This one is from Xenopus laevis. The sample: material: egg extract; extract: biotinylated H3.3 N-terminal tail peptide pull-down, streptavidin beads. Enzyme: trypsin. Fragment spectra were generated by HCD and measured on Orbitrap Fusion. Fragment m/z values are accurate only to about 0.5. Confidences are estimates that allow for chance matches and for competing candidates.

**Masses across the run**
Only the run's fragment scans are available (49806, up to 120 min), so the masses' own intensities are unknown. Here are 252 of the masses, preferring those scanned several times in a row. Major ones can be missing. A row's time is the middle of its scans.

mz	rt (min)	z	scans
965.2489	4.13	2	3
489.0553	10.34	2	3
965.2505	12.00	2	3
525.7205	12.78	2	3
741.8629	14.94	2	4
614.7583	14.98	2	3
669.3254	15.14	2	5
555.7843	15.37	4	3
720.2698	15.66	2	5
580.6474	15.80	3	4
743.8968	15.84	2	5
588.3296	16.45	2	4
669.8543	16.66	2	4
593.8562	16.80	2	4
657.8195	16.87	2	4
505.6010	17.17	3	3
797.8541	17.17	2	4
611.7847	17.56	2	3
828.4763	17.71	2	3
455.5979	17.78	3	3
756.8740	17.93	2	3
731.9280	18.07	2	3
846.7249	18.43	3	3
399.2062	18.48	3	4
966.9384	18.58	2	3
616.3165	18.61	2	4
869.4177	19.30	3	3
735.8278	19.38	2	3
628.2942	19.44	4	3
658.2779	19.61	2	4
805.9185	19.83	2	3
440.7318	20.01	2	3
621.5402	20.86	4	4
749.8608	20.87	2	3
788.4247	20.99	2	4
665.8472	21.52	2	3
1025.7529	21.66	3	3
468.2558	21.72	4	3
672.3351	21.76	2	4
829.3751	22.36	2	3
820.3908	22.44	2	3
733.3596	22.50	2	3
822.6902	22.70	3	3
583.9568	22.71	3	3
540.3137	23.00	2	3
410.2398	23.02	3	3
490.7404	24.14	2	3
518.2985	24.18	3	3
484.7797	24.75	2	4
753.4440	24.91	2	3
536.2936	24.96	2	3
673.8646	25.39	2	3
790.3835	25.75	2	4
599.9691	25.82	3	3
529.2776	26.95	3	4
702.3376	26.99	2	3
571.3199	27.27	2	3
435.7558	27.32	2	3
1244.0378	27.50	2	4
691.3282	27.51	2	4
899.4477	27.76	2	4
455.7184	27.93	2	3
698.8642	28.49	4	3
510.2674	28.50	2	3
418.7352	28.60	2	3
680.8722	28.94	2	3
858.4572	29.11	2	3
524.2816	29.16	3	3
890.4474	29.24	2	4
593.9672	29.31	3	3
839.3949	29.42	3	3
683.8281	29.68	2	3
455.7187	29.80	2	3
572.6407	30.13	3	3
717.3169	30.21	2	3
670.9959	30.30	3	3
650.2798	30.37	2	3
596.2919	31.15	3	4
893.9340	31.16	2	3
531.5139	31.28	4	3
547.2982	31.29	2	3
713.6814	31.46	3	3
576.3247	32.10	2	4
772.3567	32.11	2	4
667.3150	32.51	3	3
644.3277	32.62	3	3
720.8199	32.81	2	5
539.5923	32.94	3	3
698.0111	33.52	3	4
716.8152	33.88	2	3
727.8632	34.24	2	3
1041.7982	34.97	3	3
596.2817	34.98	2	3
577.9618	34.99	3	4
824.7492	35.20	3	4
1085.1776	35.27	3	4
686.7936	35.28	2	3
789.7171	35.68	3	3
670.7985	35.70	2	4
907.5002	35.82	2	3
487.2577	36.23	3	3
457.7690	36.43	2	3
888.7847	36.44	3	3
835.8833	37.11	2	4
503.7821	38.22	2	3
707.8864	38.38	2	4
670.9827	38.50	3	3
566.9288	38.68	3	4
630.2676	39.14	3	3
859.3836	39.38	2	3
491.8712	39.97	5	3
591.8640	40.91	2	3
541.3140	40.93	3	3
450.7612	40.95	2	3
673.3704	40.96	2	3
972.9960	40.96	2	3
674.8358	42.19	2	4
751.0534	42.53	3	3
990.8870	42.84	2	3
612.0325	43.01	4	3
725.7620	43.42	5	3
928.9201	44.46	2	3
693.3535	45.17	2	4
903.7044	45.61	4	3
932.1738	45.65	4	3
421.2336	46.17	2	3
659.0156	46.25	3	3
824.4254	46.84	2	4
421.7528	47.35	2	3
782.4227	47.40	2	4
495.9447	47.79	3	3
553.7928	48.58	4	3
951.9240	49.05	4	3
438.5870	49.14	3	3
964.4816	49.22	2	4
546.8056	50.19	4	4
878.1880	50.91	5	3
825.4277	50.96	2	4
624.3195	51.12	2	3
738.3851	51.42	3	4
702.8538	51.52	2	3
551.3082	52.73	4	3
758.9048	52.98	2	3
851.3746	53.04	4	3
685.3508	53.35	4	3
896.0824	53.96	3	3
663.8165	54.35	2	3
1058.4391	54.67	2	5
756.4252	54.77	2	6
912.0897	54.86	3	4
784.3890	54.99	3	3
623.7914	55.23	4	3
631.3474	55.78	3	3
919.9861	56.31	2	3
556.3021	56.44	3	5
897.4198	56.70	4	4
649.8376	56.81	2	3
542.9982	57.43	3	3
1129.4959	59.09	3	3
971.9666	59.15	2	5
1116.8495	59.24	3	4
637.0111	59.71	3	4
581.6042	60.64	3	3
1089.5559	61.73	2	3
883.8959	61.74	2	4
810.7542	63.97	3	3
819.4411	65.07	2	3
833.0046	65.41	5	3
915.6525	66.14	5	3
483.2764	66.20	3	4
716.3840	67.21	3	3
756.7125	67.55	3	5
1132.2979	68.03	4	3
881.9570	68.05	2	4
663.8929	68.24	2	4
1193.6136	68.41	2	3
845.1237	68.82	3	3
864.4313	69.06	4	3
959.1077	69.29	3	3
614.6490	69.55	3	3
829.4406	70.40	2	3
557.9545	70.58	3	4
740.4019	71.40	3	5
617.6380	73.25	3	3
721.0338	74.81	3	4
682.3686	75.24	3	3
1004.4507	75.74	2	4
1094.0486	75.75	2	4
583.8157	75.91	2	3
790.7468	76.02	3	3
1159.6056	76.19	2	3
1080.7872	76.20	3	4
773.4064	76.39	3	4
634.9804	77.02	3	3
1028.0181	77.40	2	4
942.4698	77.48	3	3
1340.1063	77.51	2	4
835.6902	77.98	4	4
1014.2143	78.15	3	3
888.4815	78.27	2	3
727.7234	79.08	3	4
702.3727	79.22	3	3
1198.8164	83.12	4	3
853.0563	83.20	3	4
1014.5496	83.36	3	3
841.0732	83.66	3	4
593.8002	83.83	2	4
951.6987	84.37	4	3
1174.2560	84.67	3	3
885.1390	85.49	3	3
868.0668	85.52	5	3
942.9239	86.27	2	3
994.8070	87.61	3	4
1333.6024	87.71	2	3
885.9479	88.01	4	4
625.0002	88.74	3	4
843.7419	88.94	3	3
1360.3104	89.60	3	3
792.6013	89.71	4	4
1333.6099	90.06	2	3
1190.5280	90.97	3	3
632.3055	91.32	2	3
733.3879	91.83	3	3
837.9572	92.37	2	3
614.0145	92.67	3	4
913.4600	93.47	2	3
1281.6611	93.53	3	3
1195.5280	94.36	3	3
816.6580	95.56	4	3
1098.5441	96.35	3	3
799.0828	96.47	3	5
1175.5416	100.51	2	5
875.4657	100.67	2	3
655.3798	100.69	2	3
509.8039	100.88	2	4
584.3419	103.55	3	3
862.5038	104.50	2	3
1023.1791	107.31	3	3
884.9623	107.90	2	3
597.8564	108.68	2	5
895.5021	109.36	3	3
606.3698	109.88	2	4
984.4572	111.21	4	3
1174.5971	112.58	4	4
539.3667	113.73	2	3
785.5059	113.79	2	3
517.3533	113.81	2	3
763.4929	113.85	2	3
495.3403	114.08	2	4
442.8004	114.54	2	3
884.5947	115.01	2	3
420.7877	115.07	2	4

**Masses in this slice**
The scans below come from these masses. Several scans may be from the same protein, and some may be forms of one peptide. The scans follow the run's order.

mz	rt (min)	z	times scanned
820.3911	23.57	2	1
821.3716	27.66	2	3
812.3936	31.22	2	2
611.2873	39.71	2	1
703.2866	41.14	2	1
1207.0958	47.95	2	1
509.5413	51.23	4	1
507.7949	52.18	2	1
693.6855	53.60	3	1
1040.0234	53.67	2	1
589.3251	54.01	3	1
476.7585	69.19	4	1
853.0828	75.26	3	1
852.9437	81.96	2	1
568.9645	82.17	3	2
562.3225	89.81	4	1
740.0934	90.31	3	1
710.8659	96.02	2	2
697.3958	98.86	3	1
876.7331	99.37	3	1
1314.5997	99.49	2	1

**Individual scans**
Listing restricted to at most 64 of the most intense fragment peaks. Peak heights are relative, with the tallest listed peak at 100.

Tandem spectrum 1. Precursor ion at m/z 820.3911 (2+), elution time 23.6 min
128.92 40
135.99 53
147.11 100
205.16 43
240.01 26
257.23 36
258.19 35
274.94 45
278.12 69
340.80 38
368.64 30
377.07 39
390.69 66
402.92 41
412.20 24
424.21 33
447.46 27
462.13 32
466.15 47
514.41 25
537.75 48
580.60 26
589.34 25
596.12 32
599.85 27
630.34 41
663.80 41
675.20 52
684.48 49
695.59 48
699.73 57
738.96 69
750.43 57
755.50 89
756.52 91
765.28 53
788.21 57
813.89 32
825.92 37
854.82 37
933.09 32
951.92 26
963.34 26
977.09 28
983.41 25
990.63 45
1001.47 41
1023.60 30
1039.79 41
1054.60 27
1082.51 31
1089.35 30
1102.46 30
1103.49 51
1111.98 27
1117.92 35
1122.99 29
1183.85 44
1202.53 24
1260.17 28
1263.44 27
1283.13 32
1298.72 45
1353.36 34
Peak identities:
| m/z | ion |
|---|---|
| 147.11 | y1 |
| 257.23 | y2-H2O |
| 278.12 | b2 |
| 630.34 | y6 |
| 738.96 | y13++ |
| 983.41 | y9-H2O |
| 1001.47 | y9 |
| 1102.46 | y10 |
Interpretation: YNLM[+15.9949]TEQNNGAIQK (confident)
Protein: Serine/threonine-protein kinase PRP4 homolog (prp4k.L, A0A974HG66)

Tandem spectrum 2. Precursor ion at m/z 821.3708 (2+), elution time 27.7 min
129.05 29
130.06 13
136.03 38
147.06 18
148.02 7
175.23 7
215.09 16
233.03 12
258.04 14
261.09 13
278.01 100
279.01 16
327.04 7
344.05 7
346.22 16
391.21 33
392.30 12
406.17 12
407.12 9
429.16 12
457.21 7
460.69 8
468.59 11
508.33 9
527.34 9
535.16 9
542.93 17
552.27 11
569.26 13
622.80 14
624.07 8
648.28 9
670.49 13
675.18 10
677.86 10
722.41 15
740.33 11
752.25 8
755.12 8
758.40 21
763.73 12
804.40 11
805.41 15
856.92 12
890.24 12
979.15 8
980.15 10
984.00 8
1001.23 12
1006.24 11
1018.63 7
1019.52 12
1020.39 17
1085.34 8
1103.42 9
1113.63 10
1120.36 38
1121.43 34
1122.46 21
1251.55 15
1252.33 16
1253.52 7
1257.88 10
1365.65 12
Peak identities:
| m/z | ion |
|---|---|
| 129.05 | y1-H2O |
| 147.06 | y1 |
| 258.04 | y2-NH3 |
| 261.09 | b2-NH3 |
| 278.01 | b2 |
| 391.21 | b3 |
| 392.30 | b3 isotope |
| 406.17 | y3 |
| 648.28 | y6 |
| 752.25 | b6 |
| 890.24 | y8 |
| 1019.52 | y9 |
| 1103.42 | y10-NH3 |
| 1120.36 | y10 |
| 1251.55 | y11 |
Interpretation: YNLMTEQNNGAMQK (confident)
Protein: a variant or close relative of Serine/threonine-protein kinase PRP4 homolog (prp4k.L, A0A974HG66)

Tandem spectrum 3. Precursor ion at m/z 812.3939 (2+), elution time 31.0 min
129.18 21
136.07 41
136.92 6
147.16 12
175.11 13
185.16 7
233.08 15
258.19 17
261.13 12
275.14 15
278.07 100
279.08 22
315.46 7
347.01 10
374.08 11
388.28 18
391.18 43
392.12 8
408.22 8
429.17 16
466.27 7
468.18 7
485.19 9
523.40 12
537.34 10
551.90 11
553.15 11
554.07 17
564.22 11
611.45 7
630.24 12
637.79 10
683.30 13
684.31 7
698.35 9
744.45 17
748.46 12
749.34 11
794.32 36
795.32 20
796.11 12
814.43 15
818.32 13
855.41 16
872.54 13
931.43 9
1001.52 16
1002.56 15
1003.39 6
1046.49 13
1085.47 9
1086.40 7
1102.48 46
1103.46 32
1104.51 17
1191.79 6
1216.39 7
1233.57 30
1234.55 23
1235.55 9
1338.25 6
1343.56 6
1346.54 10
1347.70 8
Relative to scan 1, this peptide measures about 15.99 Da lighter. Shared peaks include scan 1's b2, y1, y6, y9 and y10.
Peak identities:
| m/z | ion |
|---|---|
| 147.16 | y1 |
| 258.19 | y2-NH3 |
| 261.13 | b2-NH3 |
| 275.14 | y2 |
| 278.07 | b2 |
| 374.08 | b3-NH3 |
| 388.28 | y3 |
| 391.18 | b3 |
| 392.12 | b3 isotope |
| 551.90 | y10++ |
| 630.24 | y6 |
| 744.45 | y7 |
| 855.41 | y8-NH3 |
| 872.54 | y8 |
| 1001.52 | y9 |
| 1085.47 | y10-NH3 |
| 1086.40 | y10-NH3 isotope |
| 1102.48 | y10 |
| 1103.46 | y10 isotope |
| 1233.57 | y11 |
| 1234.55 | y11 isotope |
| 1346.54 | y12 |
| 1347.70 | y12 isotope |
Interpretation: YNLMTEQNNGAIQK (confident)
Protein: Serine/threonine-protein kinase PRP4 homolog (prp4k.L, A0A974HG66)

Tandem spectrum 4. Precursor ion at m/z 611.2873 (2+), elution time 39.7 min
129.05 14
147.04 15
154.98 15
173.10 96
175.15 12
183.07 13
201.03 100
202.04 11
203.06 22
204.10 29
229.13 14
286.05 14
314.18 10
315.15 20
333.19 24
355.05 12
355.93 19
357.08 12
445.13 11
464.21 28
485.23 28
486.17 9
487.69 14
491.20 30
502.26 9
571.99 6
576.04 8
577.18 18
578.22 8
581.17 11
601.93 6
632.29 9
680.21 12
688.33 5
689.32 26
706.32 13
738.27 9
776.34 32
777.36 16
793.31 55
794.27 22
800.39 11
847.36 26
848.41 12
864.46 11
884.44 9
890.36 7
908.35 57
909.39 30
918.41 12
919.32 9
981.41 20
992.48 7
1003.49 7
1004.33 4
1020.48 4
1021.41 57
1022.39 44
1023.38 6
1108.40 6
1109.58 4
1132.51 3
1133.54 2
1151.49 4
Peak identities:
| m/z | ion |
|---|---|
| 129.05 | y1-H2O |
| 147.04 | y1 |
| 173.10 | a2 |
| 183.07 | b2-H2O |
| 201.03 | b2 |
| 204.10 | y2 |
| 286.05 | a3 |
| 314.18 | b3 |
| 315.15 | y3-H2O |
| 333.19 | y3 |
| 464.21 | y4 |
| 577.18 | y5 |
| 578.22 | y5 isotope |
| 688.33 | y6-H2O |
| 706.32 | y6 |
| 776.34 | y7-NH3 |
| 777.36 | y7-NH3 isotope |
| 793.31 | y7 |
| 794.27 | y7 isotope |
| 890.36 | y8-H2O |
| 908.35 | y8 |
| 909.39 | y8 isotope |
| 1003.49 | y9-H2O |
| 1021.41 | y9 |
| 1022.39 | y9 isotope |
| 1132.51 | y10-H2O |
Interpretation: AELDSELMEGK (confident)
Protein: a variant or close relative of Serine/threonine-protein kinase PRP4 homolog (prp4k.L, A0A974HG66)

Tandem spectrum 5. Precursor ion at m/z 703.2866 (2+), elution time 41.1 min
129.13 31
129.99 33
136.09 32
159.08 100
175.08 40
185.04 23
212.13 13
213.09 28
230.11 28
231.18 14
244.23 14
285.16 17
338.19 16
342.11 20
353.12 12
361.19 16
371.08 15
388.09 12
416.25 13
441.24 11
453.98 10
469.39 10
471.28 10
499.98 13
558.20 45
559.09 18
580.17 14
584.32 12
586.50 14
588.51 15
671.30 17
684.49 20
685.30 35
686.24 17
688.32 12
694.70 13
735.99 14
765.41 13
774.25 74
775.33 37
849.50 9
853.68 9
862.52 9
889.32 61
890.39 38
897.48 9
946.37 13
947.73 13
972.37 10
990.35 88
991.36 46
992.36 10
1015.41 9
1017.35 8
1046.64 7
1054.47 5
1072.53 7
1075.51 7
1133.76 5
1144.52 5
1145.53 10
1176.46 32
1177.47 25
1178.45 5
Peak identities:
| m/z | ion |
|---|---|
| 136.09 | Imm-Y |
| 159.08 | Imm-W |
| 175.08 | y1 |
| 213.09 | b2-NH3 |
| 230.11 | b2 |
| 338.19 | y2 |
| 388.09 | a3 |
| 416.25 | b3 |
| 558.20 | y4 |
| 559.09 | y4 isotope |
| 774.25 | y6 |
| 775.33 | y6 isotope |
| 889.32 | y7 |
| 890.39 | y7 isotope |
| 972.37 | y8-H2O |
| 990.35 | y8 |
| 991.36 | y8 isotope |
| 1176.46 | y9 |
| 1177.47 | y9 isotope |
Interpretation: DNWTDSEGYYR (confident)
Protein: Serine/threonine-protein kinase PRP4 homolog (prp4k.L, A0A974HG66)

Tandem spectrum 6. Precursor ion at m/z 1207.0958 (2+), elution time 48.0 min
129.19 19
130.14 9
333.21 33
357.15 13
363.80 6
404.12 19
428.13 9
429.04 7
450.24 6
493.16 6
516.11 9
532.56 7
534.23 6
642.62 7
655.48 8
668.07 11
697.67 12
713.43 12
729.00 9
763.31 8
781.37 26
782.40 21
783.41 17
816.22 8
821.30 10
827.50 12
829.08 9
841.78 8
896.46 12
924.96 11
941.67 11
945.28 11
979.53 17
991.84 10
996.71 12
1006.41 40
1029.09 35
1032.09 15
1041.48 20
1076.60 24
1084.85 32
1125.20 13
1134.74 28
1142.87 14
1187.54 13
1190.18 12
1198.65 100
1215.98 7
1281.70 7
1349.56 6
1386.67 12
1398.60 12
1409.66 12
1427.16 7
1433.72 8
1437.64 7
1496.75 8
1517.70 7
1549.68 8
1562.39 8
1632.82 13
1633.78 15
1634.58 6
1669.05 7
Peak identities:
| m/z | ion |
|---|---|
| 129.19 | y1-H2O |
| 333.21 | y3 |
| 357.15 | b4 |
| 404.12 | y4 |
| 713.43 | b7 |
| 763.31 | y7-H2O |
| 781.37 | y7 |
| 896.46 | y8 |
| 979.53 | y16++ |
| 1029.09 | y17++ |
| 1084.85 | b19++ |
| 1386.67 | b12-H2O |
| 1517.70 | b13 |
| 1632.82 | b14 |
| 1633.78 | b14 isotope |
Interpretation: VAADVKEYERENIDTFEASVK (fairly confident)
Protein: Serine/threonine-protein kinase PRP4 homolog (prp4k.L, A0A974HG66)

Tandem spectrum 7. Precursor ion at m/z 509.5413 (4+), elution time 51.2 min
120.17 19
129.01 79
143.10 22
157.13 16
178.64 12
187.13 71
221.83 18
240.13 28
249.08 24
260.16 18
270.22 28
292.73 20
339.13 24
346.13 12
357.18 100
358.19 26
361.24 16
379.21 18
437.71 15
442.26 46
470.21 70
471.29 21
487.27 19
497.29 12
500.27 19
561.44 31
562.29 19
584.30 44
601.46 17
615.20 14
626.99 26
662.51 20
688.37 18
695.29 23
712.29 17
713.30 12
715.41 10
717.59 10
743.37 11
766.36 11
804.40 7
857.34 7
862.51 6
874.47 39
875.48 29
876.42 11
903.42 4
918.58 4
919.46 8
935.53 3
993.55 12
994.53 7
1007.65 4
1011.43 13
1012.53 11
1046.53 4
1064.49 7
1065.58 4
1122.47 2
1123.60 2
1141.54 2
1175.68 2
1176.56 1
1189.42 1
Peak identities:
| m/z | ion |
|---|---|
| 120.17 | Imm-F |
| 129.01 | a1 |
| 260.16 | y2 |
| 270.22 | b2 |
| 292.73 | b5++ |
| 339.13 | b3-H2O |
| 357.18 | b3 |
| 358.19 | b3 isotope |
| 437.71 | y7++ |
| 442.26 | y11+++ or a4 |
| 470.21 | b4 |
| 471.29 | b4 isotope |
| 497.29 | y8-H2O++ |
| 500.27 | y4-NH3 |
| 561.44 | y9-H2O++ |
| 584.30 | b5 |
| 626.99 | y10++ |
| 662.51 | y11++ |
| 712.29 | b6 |
| 717.59 | y12-H2O++ |
| 766.36 | b7-NH3 |
| 874.47 | y7 |
| 993.55 | y8-H2O |
| 1007.65 | b9-NH3 |
| 1011.43 | y8 |
| 1122.47 | y9-NH3 |
Interpretation: RISINQALQHPFIQEKI (confident)
Protein: Serine/threonine-protein kinase PRP4 homolog (prp4k.L, A0A974HG66)

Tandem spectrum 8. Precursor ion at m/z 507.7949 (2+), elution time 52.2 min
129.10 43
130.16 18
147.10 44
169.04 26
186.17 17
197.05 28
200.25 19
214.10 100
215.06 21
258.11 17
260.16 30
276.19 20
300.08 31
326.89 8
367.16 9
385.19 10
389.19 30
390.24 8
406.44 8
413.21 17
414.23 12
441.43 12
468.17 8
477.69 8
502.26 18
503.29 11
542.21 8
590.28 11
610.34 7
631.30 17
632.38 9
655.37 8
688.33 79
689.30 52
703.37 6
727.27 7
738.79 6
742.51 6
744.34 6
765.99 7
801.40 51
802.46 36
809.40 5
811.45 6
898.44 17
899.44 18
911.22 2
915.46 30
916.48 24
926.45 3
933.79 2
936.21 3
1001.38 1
Peak identities:
| m/z | ion |
|---|---|
| 129.10 | y1-H2O |
| 147.10 | y1 |
| 186.17 | a2 |
| 197.05 | b2-NH3 |
| 214.10 | b2 |
| 258.11 | y2-H2O |
| 276.19 | y2 |
| 367.16 | b4-NH3 |
| 389.19 | y3 |
| 390.24 | y3 isotope |
| 502.26 | y4 |
| 631.30 | y5 |
| 632.38 | y5 isotope |
| 688.33 | y6 |
| 801.40 | y7 |
| 898.44 | y8-NH3 |
| 915.46 | y8 |
Interpretation: VNIGEILEK (confident)
Protein: Serine/threonine-protein kinase PRP4 homolog (prp4k.L, A0A974HG66)

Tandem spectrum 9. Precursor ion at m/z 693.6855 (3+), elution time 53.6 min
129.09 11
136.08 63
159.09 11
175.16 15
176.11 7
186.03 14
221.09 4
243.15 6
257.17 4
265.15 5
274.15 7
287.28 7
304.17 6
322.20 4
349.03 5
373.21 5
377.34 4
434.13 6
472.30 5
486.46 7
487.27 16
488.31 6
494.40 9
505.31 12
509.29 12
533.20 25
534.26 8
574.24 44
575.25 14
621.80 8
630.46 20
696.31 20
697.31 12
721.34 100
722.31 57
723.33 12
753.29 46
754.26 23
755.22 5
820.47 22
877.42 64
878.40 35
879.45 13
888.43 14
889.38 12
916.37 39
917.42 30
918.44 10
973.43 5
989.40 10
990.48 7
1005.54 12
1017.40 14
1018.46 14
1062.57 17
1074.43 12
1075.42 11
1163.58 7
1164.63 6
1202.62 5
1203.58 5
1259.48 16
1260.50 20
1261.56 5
Peak identities:
| m/z | ion |
|---|---|
| 129.09 | a1 |
| 136.08 | Imm-Y |
| 175.16 | y1 |
| 257.17 | y2-NH3 |
| 274.15 | y2 |
| 373.21 | y3 |
| 377.34 | b6++ |
| 434.13 | b3 |
| 487.27 | y4 |
| 488.31 | y4 isotope |
| 494.40 | y9-H2O++ |
| 509.29 | b8++ |
| 533.20 | b4 |
| 534.26 | b4 isotope |
| 574.24 | y5 |
| 575.25 | y5 isotope |
| 630.46 | b11++ |
| 696.31 | b5 |
| 697.31 | b5 isotope |
| 721.34 | y6 |
| 722.31 | y6 isotope |
| 753.29 | b6 or b13++ |
| 820.47 | y7 |
| 877.42 | y8 |
| 878.40 | y8 isotope |
| 916.37 | b7 |
| 989.40 | a8 |
| 1005.54 | y9 |
| 1017.40 | b8 |
| 1062.57 | y10 |
| 1074.43 | b9 |
| 1163.58 | y11 |
| 1164.63 | y11 isotope |
| 1202.62 | b10 |
| 1203.58 | b10 isotope |
| 1259.48 | b11 |
Interpretation: RYNVYGYTGQGVFSNVVR (confident)
Protein: Serine/threonine-protein kinase PRP4 homolog (prp4k.L, A0A974HG66)

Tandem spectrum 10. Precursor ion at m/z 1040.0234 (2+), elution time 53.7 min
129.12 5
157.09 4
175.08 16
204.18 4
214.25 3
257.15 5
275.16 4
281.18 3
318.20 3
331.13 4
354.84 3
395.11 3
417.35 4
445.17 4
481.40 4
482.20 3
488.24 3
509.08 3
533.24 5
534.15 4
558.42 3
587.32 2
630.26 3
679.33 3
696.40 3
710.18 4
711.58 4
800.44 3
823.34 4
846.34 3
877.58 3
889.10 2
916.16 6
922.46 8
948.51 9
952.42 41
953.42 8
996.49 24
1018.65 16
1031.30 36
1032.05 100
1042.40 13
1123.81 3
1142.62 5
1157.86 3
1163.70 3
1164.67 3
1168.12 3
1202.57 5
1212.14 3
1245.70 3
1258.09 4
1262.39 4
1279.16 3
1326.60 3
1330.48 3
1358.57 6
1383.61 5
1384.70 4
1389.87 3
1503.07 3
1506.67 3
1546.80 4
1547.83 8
Same neutral mass as scan 9, in a different charge state and at about the same time. Recurring here: scan 9's b4, b5, b10, y1, y8 and y11.
Peak identities:
| m/z | ion |
|---|---|
| 129.12 | a1 |
| 157.09 | y1-H2O |
| 175.08 | y1 |
| 257.15 | y2-NH3 |
| 533.24 | b4 |
| 679.33 | b5-NH3 |
| 696.40 | b5 |
| 823.34 | y15++ |
| 877.58 | y8 |
| 1031.30 | precursor-H2O++ |
| 1163.70 | y11 |
| 1164.67 | y11 isotope |
| 1202.57 | b10 |
| 1326.60 | y12 |
| 1358.57 | b12 |
| 1383.61 | y13 |
| 1384.70 | y13 isotope |
| 1546.80 | y14 |
Interpretation: RYNVYGYTGQGVFSNVVR (confident)
Protein: Serine/threonine-protein kinase PRP4 homolog (prp4k.L, A0A974HG66)

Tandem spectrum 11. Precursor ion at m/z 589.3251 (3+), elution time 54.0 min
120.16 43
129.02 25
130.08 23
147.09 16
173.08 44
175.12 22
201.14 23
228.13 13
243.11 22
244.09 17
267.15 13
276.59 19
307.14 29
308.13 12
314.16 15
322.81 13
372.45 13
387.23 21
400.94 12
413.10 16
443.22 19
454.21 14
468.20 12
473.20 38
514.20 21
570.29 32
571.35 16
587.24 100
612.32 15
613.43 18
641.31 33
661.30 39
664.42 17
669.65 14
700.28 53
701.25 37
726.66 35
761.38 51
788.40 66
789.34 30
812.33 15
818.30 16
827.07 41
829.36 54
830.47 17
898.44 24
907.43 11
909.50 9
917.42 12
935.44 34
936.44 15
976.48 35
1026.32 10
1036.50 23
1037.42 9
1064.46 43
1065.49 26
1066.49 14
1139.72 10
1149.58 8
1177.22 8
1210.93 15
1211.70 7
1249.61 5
Peak identities:
| m/z | ion |
|---|---|
| 120.16 | Imm-F |
| 129.02 | y1-H2O |
| 147.09 | y1 |
| 173.08 | a2 |
| 201.14 | b2 |
| 314.16 | b3 |
| 387.23 | y3-NH3 |
| 514.20 | y8++ |
| 570.29 | y9++ |
| 664.42 | y5 |
| 669.65 | y11++ |
| 726.66 | y12++ |
| 761.38 | y6 |
| 827.07 | y14++ |
| 898.44 | y7 |
| 1026.32 | y8 |
| 1139.72 | y9 |
| 1249.61 | b11 |
Interpretation: ISINQALQHPFIQEK (confident)
Protein: Serine/threonine-protein kinase PRP4 homolog (prp4k.L, A0A974HG66)

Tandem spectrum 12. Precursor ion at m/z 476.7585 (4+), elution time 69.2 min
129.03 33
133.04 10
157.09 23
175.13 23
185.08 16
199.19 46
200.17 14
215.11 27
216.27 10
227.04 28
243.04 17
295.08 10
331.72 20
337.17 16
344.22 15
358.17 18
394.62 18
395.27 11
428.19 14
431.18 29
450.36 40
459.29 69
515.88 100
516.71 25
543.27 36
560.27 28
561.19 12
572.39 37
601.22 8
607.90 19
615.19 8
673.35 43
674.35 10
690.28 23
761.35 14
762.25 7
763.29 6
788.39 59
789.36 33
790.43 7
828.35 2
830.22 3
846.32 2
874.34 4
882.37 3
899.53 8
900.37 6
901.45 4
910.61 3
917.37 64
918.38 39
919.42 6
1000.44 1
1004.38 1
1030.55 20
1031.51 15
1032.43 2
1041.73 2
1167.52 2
Peak identities:
| m/z | ion |
|---|---|
| 157.09 | y1-H2O or b3++ |
| 175.13 | y1 |
| 215.11 | b4++ |
| 295.08 | b3-H2O |
| 344.22 | y8+++ |
| 394.62 | y6++ |
| 428.19 | b4 |
| 431.18 | y3 |
| 459.29 | y7++ |
| 515.88 | y8++ |
| 543.27 | b5 |
| 560.27 | y4 |
| 561.19 | y4 isotope |
| 572.39 | y9++ |
| 673.35 | y5 |
| 674.35 | y5 isotope |
| 690.28 | b6 |
| 761.35 | b7 |
| 762.25 | b7 isotope |
| 788.39 | y6 |
| 789.36 | y6 isotope |
| 874.34 | b8 |
| 917.37 | y7 |
| 918.38 | y7 isotope |
| 1030.55 | y8 |
| 1031.51 | y8 isotope |
Interpretation: AKLDDFALLEDLEKQR (confident)
Protein: Serine/threonine-protein kinase PRP4 homolog (prp4k.L, A0A974HG66)

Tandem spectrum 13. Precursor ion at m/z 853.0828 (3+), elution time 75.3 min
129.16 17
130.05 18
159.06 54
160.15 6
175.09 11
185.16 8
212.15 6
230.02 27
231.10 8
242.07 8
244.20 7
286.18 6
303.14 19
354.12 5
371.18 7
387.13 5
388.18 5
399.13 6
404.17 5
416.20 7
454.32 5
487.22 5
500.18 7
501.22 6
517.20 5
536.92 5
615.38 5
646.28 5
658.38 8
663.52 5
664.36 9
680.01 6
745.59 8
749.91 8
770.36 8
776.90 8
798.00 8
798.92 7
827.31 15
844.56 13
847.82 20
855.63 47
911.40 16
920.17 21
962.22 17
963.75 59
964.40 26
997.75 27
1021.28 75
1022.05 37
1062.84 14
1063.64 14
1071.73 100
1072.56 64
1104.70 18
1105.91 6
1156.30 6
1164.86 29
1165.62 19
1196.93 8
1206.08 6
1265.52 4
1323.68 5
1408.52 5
Compared with scan 5, the neutral mass is about 1151.67 Da heavier. The peaks in common include that scan's b2, b3 and y1.
Peak identities:
| m/z | ion |
|---|---|
| 159.06 | Imm-W |
| 175.09 | y1 |
| 212.15 | b2-H2O |
| 230.02 | b2 |
| 286.18 | y2-NH3 |
| 303.14 | y2 |
| 399.13 | b3-NH3 |
| 416.20 | b3 |
| 500.18 | b4-NH3 |
| 517.20 | b4 |
| 658.38 | y5 |
| 664.36 | y11++ |
| 745.59 | y12++ |
| 770.36 | y6-NH3 |
| 776.90 | y19+++ |
| 827.31 | y13++ or y7-NH3 |
| 844.56 | y7 |
| 855.63 | y14++ |
| 911.40 | y15-NH3++ or y15-H2O++ |
| 920.17 | y15++ |
| 963.75 | y16++ |
| 1021.28 | y17++ |
| 1063.64 | b18++ |
| 1071.73 | y9 or y18++ |
| 1164.86 | y19++ |
Interpretation: DNWTDSEGYYRVNIGEILEKR (confident)
Protein: Serine/threonine-protein kinase PRP4 homolog (prp4k.L, A0A974HG66)

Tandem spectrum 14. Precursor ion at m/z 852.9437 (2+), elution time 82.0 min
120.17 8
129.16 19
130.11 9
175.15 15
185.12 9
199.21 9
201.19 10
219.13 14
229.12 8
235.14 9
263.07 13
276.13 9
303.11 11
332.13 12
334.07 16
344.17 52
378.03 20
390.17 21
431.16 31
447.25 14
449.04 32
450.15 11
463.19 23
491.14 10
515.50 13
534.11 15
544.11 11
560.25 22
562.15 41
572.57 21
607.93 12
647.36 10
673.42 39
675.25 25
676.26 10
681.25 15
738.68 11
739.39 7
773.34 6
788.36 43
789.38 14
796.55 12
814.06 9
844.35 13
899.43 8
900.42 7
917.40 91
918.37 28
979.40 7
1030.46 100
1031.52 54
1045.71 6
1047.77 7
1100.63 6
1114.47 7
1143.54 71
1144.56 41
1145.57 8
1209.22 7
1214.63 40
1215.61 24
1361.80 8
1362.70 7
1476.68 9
Relative to scan 12, the neutral mass is about 199.13 Da lighter. The peaks in common include that scan's y1, y3, y4, y5, y7, y8 and y9++. Moved by the same mass: that scan's b4 to 229.12 (b2 here), b5 to 344.17 (b3 here), b6 to 491.14 (b4 here), b7 to 562.15 (b5 here), b8 to 675.25 (b6 here).
Peak identities:
| m/z | ion |
|---|---|
| 120.17 | Imm-F |
| 175.15 | y1 |
| 201.19 | a2 |
| 229.12 | b2 |
| 303.11 | y2 |
| 344.17 | b3 |
| 431.16 | y3 |
| 463.19 | a4 |
| 491.14 | b4 |
| 534.11 | a5 |
| 544.11 | b5-H2O |
| 560.25 | y4 |
| 562.15 | b5 |
| 572.57 | y9++ |
| 607.93 | y10++ |
| 647.36 | a6 |
| 673.42 | y5 |
| 675.25 | b6 |
| 676.26 | b6 isotope |
| 681.25 | y11++ |
| 788.36 | y6 or b7 |
| 796.55 | y13++ |
| 917.40 | y7 |
| 918.37 | y7 isotope |
| 1030.46 | y8 |
| 1031.52 | y8 isotope |
| 1143.54 | y9 |
| 1144.56 | y9 isotope |
| 1214.63 | y10 |
| 1215.61 | y10 isotope |
| 1361.80 | y11 |
| 1362.70 | y11 isotope |
| 1476.68 | y12 |
Interpretation: LDDFALLEDLEKQR (confident)
Protein: Serine/threonine-protein kinase PRP4 homolog (prp4k.L, A0A974HG66)

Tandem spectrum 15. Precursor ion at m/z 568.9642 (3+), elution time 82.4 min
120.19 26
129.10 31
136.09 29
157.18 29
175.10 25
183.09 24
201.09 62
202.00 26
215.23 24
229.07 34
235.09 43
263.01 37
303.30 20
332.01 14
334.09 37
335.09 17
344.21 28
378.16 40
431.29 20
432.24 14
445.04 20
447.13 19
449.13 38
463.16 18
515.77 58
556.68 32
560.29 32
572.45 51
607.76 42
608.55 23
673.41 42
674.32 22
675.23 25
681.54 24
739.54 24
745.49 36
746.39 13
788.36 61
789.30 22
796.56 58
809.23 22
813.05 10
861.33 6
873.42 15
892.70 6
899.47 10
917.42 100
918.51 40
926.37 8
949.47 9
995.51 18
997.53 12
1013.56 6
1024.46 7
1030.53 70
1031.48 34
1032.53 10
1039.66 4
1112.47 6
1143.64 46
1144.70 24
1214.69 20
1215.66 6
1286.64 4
Same neutral mass as scan 14, at another charge and at about the same time. The peaks in common include scan 14's y5, y8, y9, y9++, y10, y10++, y11++ and y13++.
Peak identities:
| m/z | ion |
|---|---|
| 120.19 | Imm-F |
| 175.10 | y1 |
| 201.09 | a2 |
| 229.07 | b2 |
| 344.21 | b3 |
| 431.29 | y3 |
| 463.16 | a4 |
| 515.77 | y8++ |
| 560.29 | y4 |
| 572.45 | y9++ |
| 607.76 | y10++ |
| 673.41 | y5 |
| 674.32 | y5 isotope |
| 675.23 | b6 |
| 681.54 | y11++ |
| 788.36 | y6 or b7 |
| 796.56 | y13++ |
| 899.47 | b8-H2O or y7-H2O |
| 917.42 | y7 or b8 |
| 1013.56 | y8-NH3 |
| 1030.53 | y8 |
| 1031.48 | y8 isotope |
| 1143.64 | y9 |
| 1144.70 | y9 isotope |
| 1214.69 | y10 |
| 1215.66 | y10 isotope |
Interpretation: LDDFALLEDLEKQR (confident)
Protein: Serine/threonine-protein kinase PRP4 homolog (prp4k.L, A0A974HG66)

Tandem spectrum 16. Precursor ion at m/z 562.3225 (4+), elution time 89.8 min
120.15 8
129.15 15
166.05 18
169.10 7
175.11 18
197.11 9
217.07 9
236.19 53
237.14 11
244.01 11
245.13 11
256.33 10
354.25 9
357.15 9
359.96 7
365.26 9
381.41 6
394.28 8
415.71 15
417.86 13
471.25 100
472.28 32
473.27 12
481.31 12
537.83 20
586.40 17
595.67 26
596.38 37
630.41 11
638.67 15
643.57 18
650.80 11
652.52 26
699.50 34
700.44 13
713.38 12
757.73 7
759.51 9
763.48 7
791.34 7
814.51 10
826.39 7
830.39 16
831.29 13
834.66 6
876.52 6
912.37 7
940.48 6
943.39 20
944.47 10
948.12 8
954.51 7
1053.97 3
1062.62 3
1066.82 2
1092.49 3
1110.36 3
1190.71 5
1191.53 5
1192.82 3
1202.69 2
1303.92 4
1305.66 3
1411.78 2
Peak identities:
| m/z | ion |
|---|---|
| 175.11 | y1 |
| 236.19 | y4++ |
| 357.15 | y3-NH3 |
| 365.26 | b3 |
| 415.71 | y7++ |
| 417.86 | b7++ |
| 471.25 | y4 |
| 472.28 | y4 isotope |
| 586.40 | y5 |
| 595.67 | b10++ |
| 643.57 | b11-H2O++ |
| 650.80 | y11++ |
| 652.52 | b11++ |
| 699.50 | y6 |
| 700.44 | y6 isotope |
| 763.48 | y13++ |
| 830.39 | y7 |
| 834.66 | b7 |
| 943.39 | y8 |
| 944.47 | y8 isotope |
| 1062.62 | b9 |
| 1190.71 | b10 |
| 1303.92 | b11 |
Interpretation: VHQIKDLLDQILMLDPAKR (tentative); or VHQLKDLLDQILMLDPAKR (tentative)
Leucine and isoleucine cannot be told apart here.
Protein: Serine/threonine-protein kinase PRP4 homolog (prp4k.L, A0A974HG66)

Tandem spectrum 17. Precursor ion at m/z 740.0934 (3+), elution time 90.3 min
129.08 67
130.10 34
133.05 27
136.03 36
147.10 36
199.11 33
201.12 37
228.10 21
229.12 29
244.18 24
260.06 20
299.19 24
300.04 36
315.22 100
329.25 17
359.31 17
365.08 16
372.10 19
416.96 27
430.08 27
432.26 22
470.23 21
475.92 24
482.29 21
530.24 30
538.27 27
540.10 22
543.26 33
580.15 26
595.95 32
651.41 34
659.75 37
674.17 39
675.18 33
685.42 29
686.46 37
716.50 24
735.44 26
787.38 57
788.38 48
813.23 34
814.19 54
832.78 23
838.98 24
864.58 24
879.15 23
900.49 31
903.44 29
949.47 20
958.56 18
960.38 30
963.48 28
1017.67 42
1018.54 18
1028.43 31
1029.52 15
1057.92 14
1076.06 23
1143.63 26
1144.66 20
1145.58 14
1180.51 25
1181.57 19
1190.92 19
Peak identities:
| m/z | ion |
|---|---|
| 129.08 | y1-H2O |
| 147.10 | y1 |
| 201.12 | y2-NH3 |
| 228.10 | b2 |
| 315.22 | y3 |
| 365.08 | b3 |
| 430.08 | y4 |
| 482.29 | b8++ |
| 538.27 | b9++ or y14+++ |
| 543.26 | y5 |
| 595.95 | b10++ |
| 659.75 | b11++ |
| 674.17 | y6 |
| 685.42 | y12++ |
| 716.50 | b12++ or b6-H2O |
| 787.38 | y7 |
| 838.98 | b14++ |
| 900.49 | y8 |
| 1028.43 | y9 |
| 1029.52 | y9 isotope |
| 1143.63 | y10 |
| 1144.66 | y10 isotope |
Interpretation: KVHQIKDLLDQILMLDPAK (tentative); or KVHQLKDLLDQILMLDPAK (tentative)
Leucine and isoleucine cannot be told apart here.
Protein: Serine/threonine-protein kinase PRP4 homolog (prp4k.L, A0A974HG66)

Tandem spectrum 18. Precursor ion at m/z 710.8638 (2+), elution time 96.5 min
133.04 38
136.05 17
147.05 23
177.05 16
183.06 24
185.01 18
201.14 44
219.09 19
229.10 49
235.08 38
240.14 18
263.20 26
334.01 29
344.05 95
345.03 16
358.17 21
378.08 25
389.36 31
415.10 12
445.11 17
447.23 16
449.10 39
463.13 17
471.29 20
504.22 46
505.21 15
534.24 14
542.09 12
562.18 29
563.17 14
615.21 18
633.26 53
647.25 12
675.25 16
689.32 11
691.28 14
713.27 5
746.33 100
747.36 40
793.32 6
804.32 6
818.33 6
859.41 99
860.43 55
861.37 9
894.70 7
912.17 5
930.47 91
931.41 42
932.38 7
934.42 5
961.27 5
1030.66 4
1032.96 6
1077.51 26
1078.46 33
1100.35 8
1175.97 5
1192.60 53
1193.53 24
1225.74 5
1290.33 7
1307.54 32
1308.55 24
Relative to scan 15, this peptide measures about 284.16 Da lighter. Shared peaks include scan 15's b2, b3 and b6. Shifted by that mass: that scan's y3 to 147.05 (y1 here), y5 to 389.36 (y3 here), y8 to 746.33 (y6 here), y9 to 859.41 (y7 here), y10 to 930.47 (y8 here).
Peak identities:
| m/z | ion |
|---|---|
| 147.05 | y1 |
| 201.14 | a2 |
| 229.10 | b2 |
| 344.05 | b3 |
| 389.36 | y3 |
| 463.13 | a4 |
| 504.22 | y4 |
| 505.21 | y4 isotope |
| 534.24 | a5 |
| 562.18 | b5 |
| 563.17 | b5 isotope |
| 615.21 | y5-H2O |
| 633.26 | y5 |
| 647.25 | a6 |
| 675.25 | b6 |
| 746.33 | y6 |
| 747.36 | y6 isotope |
| 859.41 | y7 |
| 860.43 | y7 isotope |
| 930.47 | y8 |
| 931.41 | y8 isotope |
| 1077.51 | y9 |
| 1192.60 | y10 |
| 1193.53 | y10 isotope |
| 1307.54 | y11 |
| 1308.55 | y11 isotope |
Interpretation: LDDFALLEDLEK (confident)
Protein: Serine/threonine-protein kinase PRP4 homolog (prp4k.L, A0A974HG66)

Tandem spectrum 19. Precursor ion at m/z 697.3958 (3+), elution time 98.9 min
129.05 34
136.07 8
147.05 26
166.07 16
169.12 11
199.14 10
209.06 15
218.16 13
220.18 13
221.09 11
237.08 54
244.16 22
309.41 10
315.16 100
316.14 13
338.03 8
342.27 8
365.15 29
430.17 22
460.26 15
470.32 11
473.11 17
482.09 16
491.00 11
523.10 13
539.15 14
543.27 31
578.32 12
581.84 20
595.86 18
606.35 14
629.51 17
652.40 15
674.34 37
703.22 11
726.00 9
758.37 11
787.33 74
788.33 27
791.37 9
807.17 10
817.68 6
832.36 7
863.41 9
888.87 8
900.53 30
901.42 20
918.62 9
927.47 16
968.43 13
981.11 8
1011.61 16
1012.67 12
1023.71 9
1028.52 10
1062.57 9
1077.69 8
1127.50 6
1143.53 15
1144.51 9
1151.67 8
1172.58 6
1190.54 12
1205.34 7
Peak identities:
| m/z | ion |
|---|---|
| 129.05 | y1-H2O |
| 147.05 | y1 |
| 209.06 | a2 |
| 218.16 | y2 |
| 237.08 | b2 |
| 315.16 | y3 |
| 365.15 | b3 |
| 430.17 | y4 |
| 460.26 | b4-H2O |
| 543.27 | y5 |
| 578.32 | a5 |
| 595.86 | b10++ |
| 606.35 | b5 |
| 652.40 | b11++ |
| 674.34 | y6 |
| 787.33 | y7 |
| 788.33 | y7 isotope |
| 807.17 | y14++ |
| 863.41 | y15++ |
| 900.53 | y8 |
| 901.42 | y8 isotope |
| 918.62 | y16-H2O++ |
| 927.47 | y16++ |
| 1028.52 | y9 |
| 1062.57 | b9 |
| 1143.53 | y10 |
| 1144.51 | y10 isotope |
| 1172.58 | b10-H2O |
| 1190.54 | b10 |
Interpretation: VHQIKDLLDQILMLDPAK (tentative); or VHQLKDLLDQILMLDPAK (tentative)
Leucine and isoleucine cannot be told apart here.
Protein: Serine/threonine-protein kinase PRP4 homolog (prp4k.L, A0A974HG66)

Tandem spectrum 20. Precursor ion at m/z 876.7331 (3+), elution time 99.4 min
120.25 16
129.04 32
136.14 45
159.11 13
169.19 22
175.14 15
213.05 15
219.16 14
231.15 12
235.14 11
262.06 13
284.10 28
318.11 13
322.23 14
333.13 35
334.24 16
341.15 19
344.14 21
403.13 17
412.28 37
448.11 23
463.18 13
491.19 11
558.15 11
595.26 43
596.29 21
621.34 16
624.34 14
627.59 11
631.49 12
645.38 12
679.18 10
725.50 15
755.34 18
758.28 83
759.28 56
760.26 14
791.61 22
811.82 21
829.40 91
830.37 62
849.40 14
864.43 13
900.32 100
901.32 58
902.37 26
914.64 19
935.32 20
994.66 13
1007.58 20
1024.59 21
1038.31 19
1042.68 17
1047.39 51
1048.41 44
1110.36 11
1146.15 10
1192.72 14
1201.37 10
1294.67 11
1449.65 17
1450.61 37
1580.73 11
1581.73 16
Peak identities:
| m/z | ion |
|---|---|
| 136.14 | Imm-Y |
| 175.14 | y1 |
| 333.13 | y3 |
| 341.15 | b3 |
| 412.28 | b4 |
| 448.11 | y4 |
| 491.19 | b5-H2O |
| 595.26 | y5 |
| 596.29 | y5 isotope |
| 624.34 | b6 |
| 725.50 | b13++ |
| 755.34 | b7 |
| 758.28 | y6 |
| 829.40 | y7 |
| 830.37 | y7 isotope |
| 864.43 | b15++ |
| 900.32 | y8 |
| 901.32 | y8 isotope |
| 935.32 | b17++ |
| 1047.39 | y9 |
| 1449.65 | b13 |
| 1580.73 | b14 |
Interpretation: KVLAPDMFTESDDMFAAYFDSAR with an M+1 precursor (confident)
Protein: Serine/threonine-protein kinase PRP4 homolog (prp4k.L, A0A974HG66)

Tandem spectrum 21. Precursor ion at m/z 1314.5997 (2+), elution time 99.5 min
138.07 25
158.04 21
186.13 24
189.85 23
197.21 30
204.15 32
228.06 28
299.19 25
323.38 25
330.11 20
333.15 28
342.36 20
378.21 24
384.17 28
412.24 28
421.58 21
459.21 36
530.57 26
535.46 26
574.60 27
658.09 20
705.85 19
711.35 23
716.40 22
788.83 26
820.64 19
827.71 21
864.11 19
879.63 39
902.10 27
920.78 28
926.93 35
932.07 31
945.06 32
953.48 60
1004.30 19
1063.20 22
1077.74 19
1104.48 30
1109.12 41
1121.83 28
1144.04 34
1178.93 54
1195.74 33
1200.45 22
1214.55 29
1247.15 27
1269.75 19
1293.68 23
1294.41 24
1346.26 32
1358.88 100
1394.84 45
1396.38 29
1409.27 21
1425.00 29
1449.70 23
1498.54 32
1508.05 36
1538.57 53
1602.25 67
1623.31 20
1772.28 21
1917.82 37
Peak identities:
| m/z | ion |
|---|---|
| 158.04 | y1-NH3 |
| 228.06 | b2 or y2-H2O |
| 323.38 | b3-H2O |
| 333.15 | y3 |
| 384.17 | a4 |
| 412.24 | b4 |
| 1104.48 | a10 |
| 1144.04 | y20++ |
| 1200.45 | y21++ |
| 1293.68 | y11 |
| 1449.70 | b13 |
Interpretation: KVLAPDMFTESDDMFAAYFDSAR with an M+1 precursor (tentative)
Protein: Serine/threonine-protein kinase PRP4 homolog (prp4k.L, A0A974HG66), if the peptide is right

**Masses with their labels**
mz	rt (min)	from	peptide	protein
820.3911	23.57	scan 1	YNLM[+15.9949]TEQNNGAIQK	prp4k.L
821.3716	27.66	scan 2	YNLMTEQNNGAMQK	a variant or close relative of prp4k.L
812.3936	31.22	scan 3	YNLMTEQNNGAIQK	prp4k.L
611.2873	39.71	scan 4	AELDSELMEGK	a variant or close relative of prp4k.L
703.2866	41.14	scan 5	DNWTDSEGYYR	prp4k.L
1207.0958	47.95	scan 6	VAADVKEYERENIDTFEASVK	prp4k.L
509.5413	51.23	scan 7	RISINQALQHPFIQEKI	prp4k.L
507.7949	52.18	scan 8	VNIGEILEK	prp4k.L
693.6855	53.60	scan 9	RYNVYGYTGQGVFSNVVR	prp4k.L
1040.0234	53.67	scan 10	RYNVYGYTGQGVFSNVVR	prp4k.L
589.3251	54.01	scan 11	ISINQALQHPFIQEK	prp4k.L
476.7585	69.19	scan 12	AKLDDFALLEDLEKQR	prp4k.L
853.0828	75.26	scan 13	DNWTDSEGYYRVNIGEILEKR	prp4k.L
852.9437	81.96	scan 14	LDDFALLEDLEKQR	prp4k.L
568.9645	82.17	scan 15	LDDFALLEDLEKQR	prp4k.L
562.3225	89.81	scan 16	VHQIKDLLDQILMLDPAKR (I or L uncertain)	prp4k.L
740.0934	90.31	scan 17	KVHQIKDLLDQILMLDPAK (I or L uncertain)	prp4k.L
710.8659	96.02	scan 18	LDDFALLEDLEK	prp4k.L
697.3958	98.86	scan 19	VHQIKDLLDQILMLDPAK (I or L uncertain)	prp4k.L
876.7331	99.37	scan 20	KVLAPDMFTESDDMFAAYFDSAR with an M+1 precursor	prp4k.L
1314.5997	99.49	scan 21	KVLAPDMFTESDDMFAAYFDSAR with an M+1 precursor (only a guess)	prp4k.L, if the peptide is right

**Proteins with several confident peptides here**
- Scans 1, 2, 3, 4, 5, 6, 7, 8, 9, 10, 11, 12, 13, 14, 15, 16, 17, 18, 19 and 20: 17 peptides of Serine/threonine-protein kinase PRP4 homolog (prp4k.L, A0A974HG66) or of its close relatives. Scan 21 may belong here too.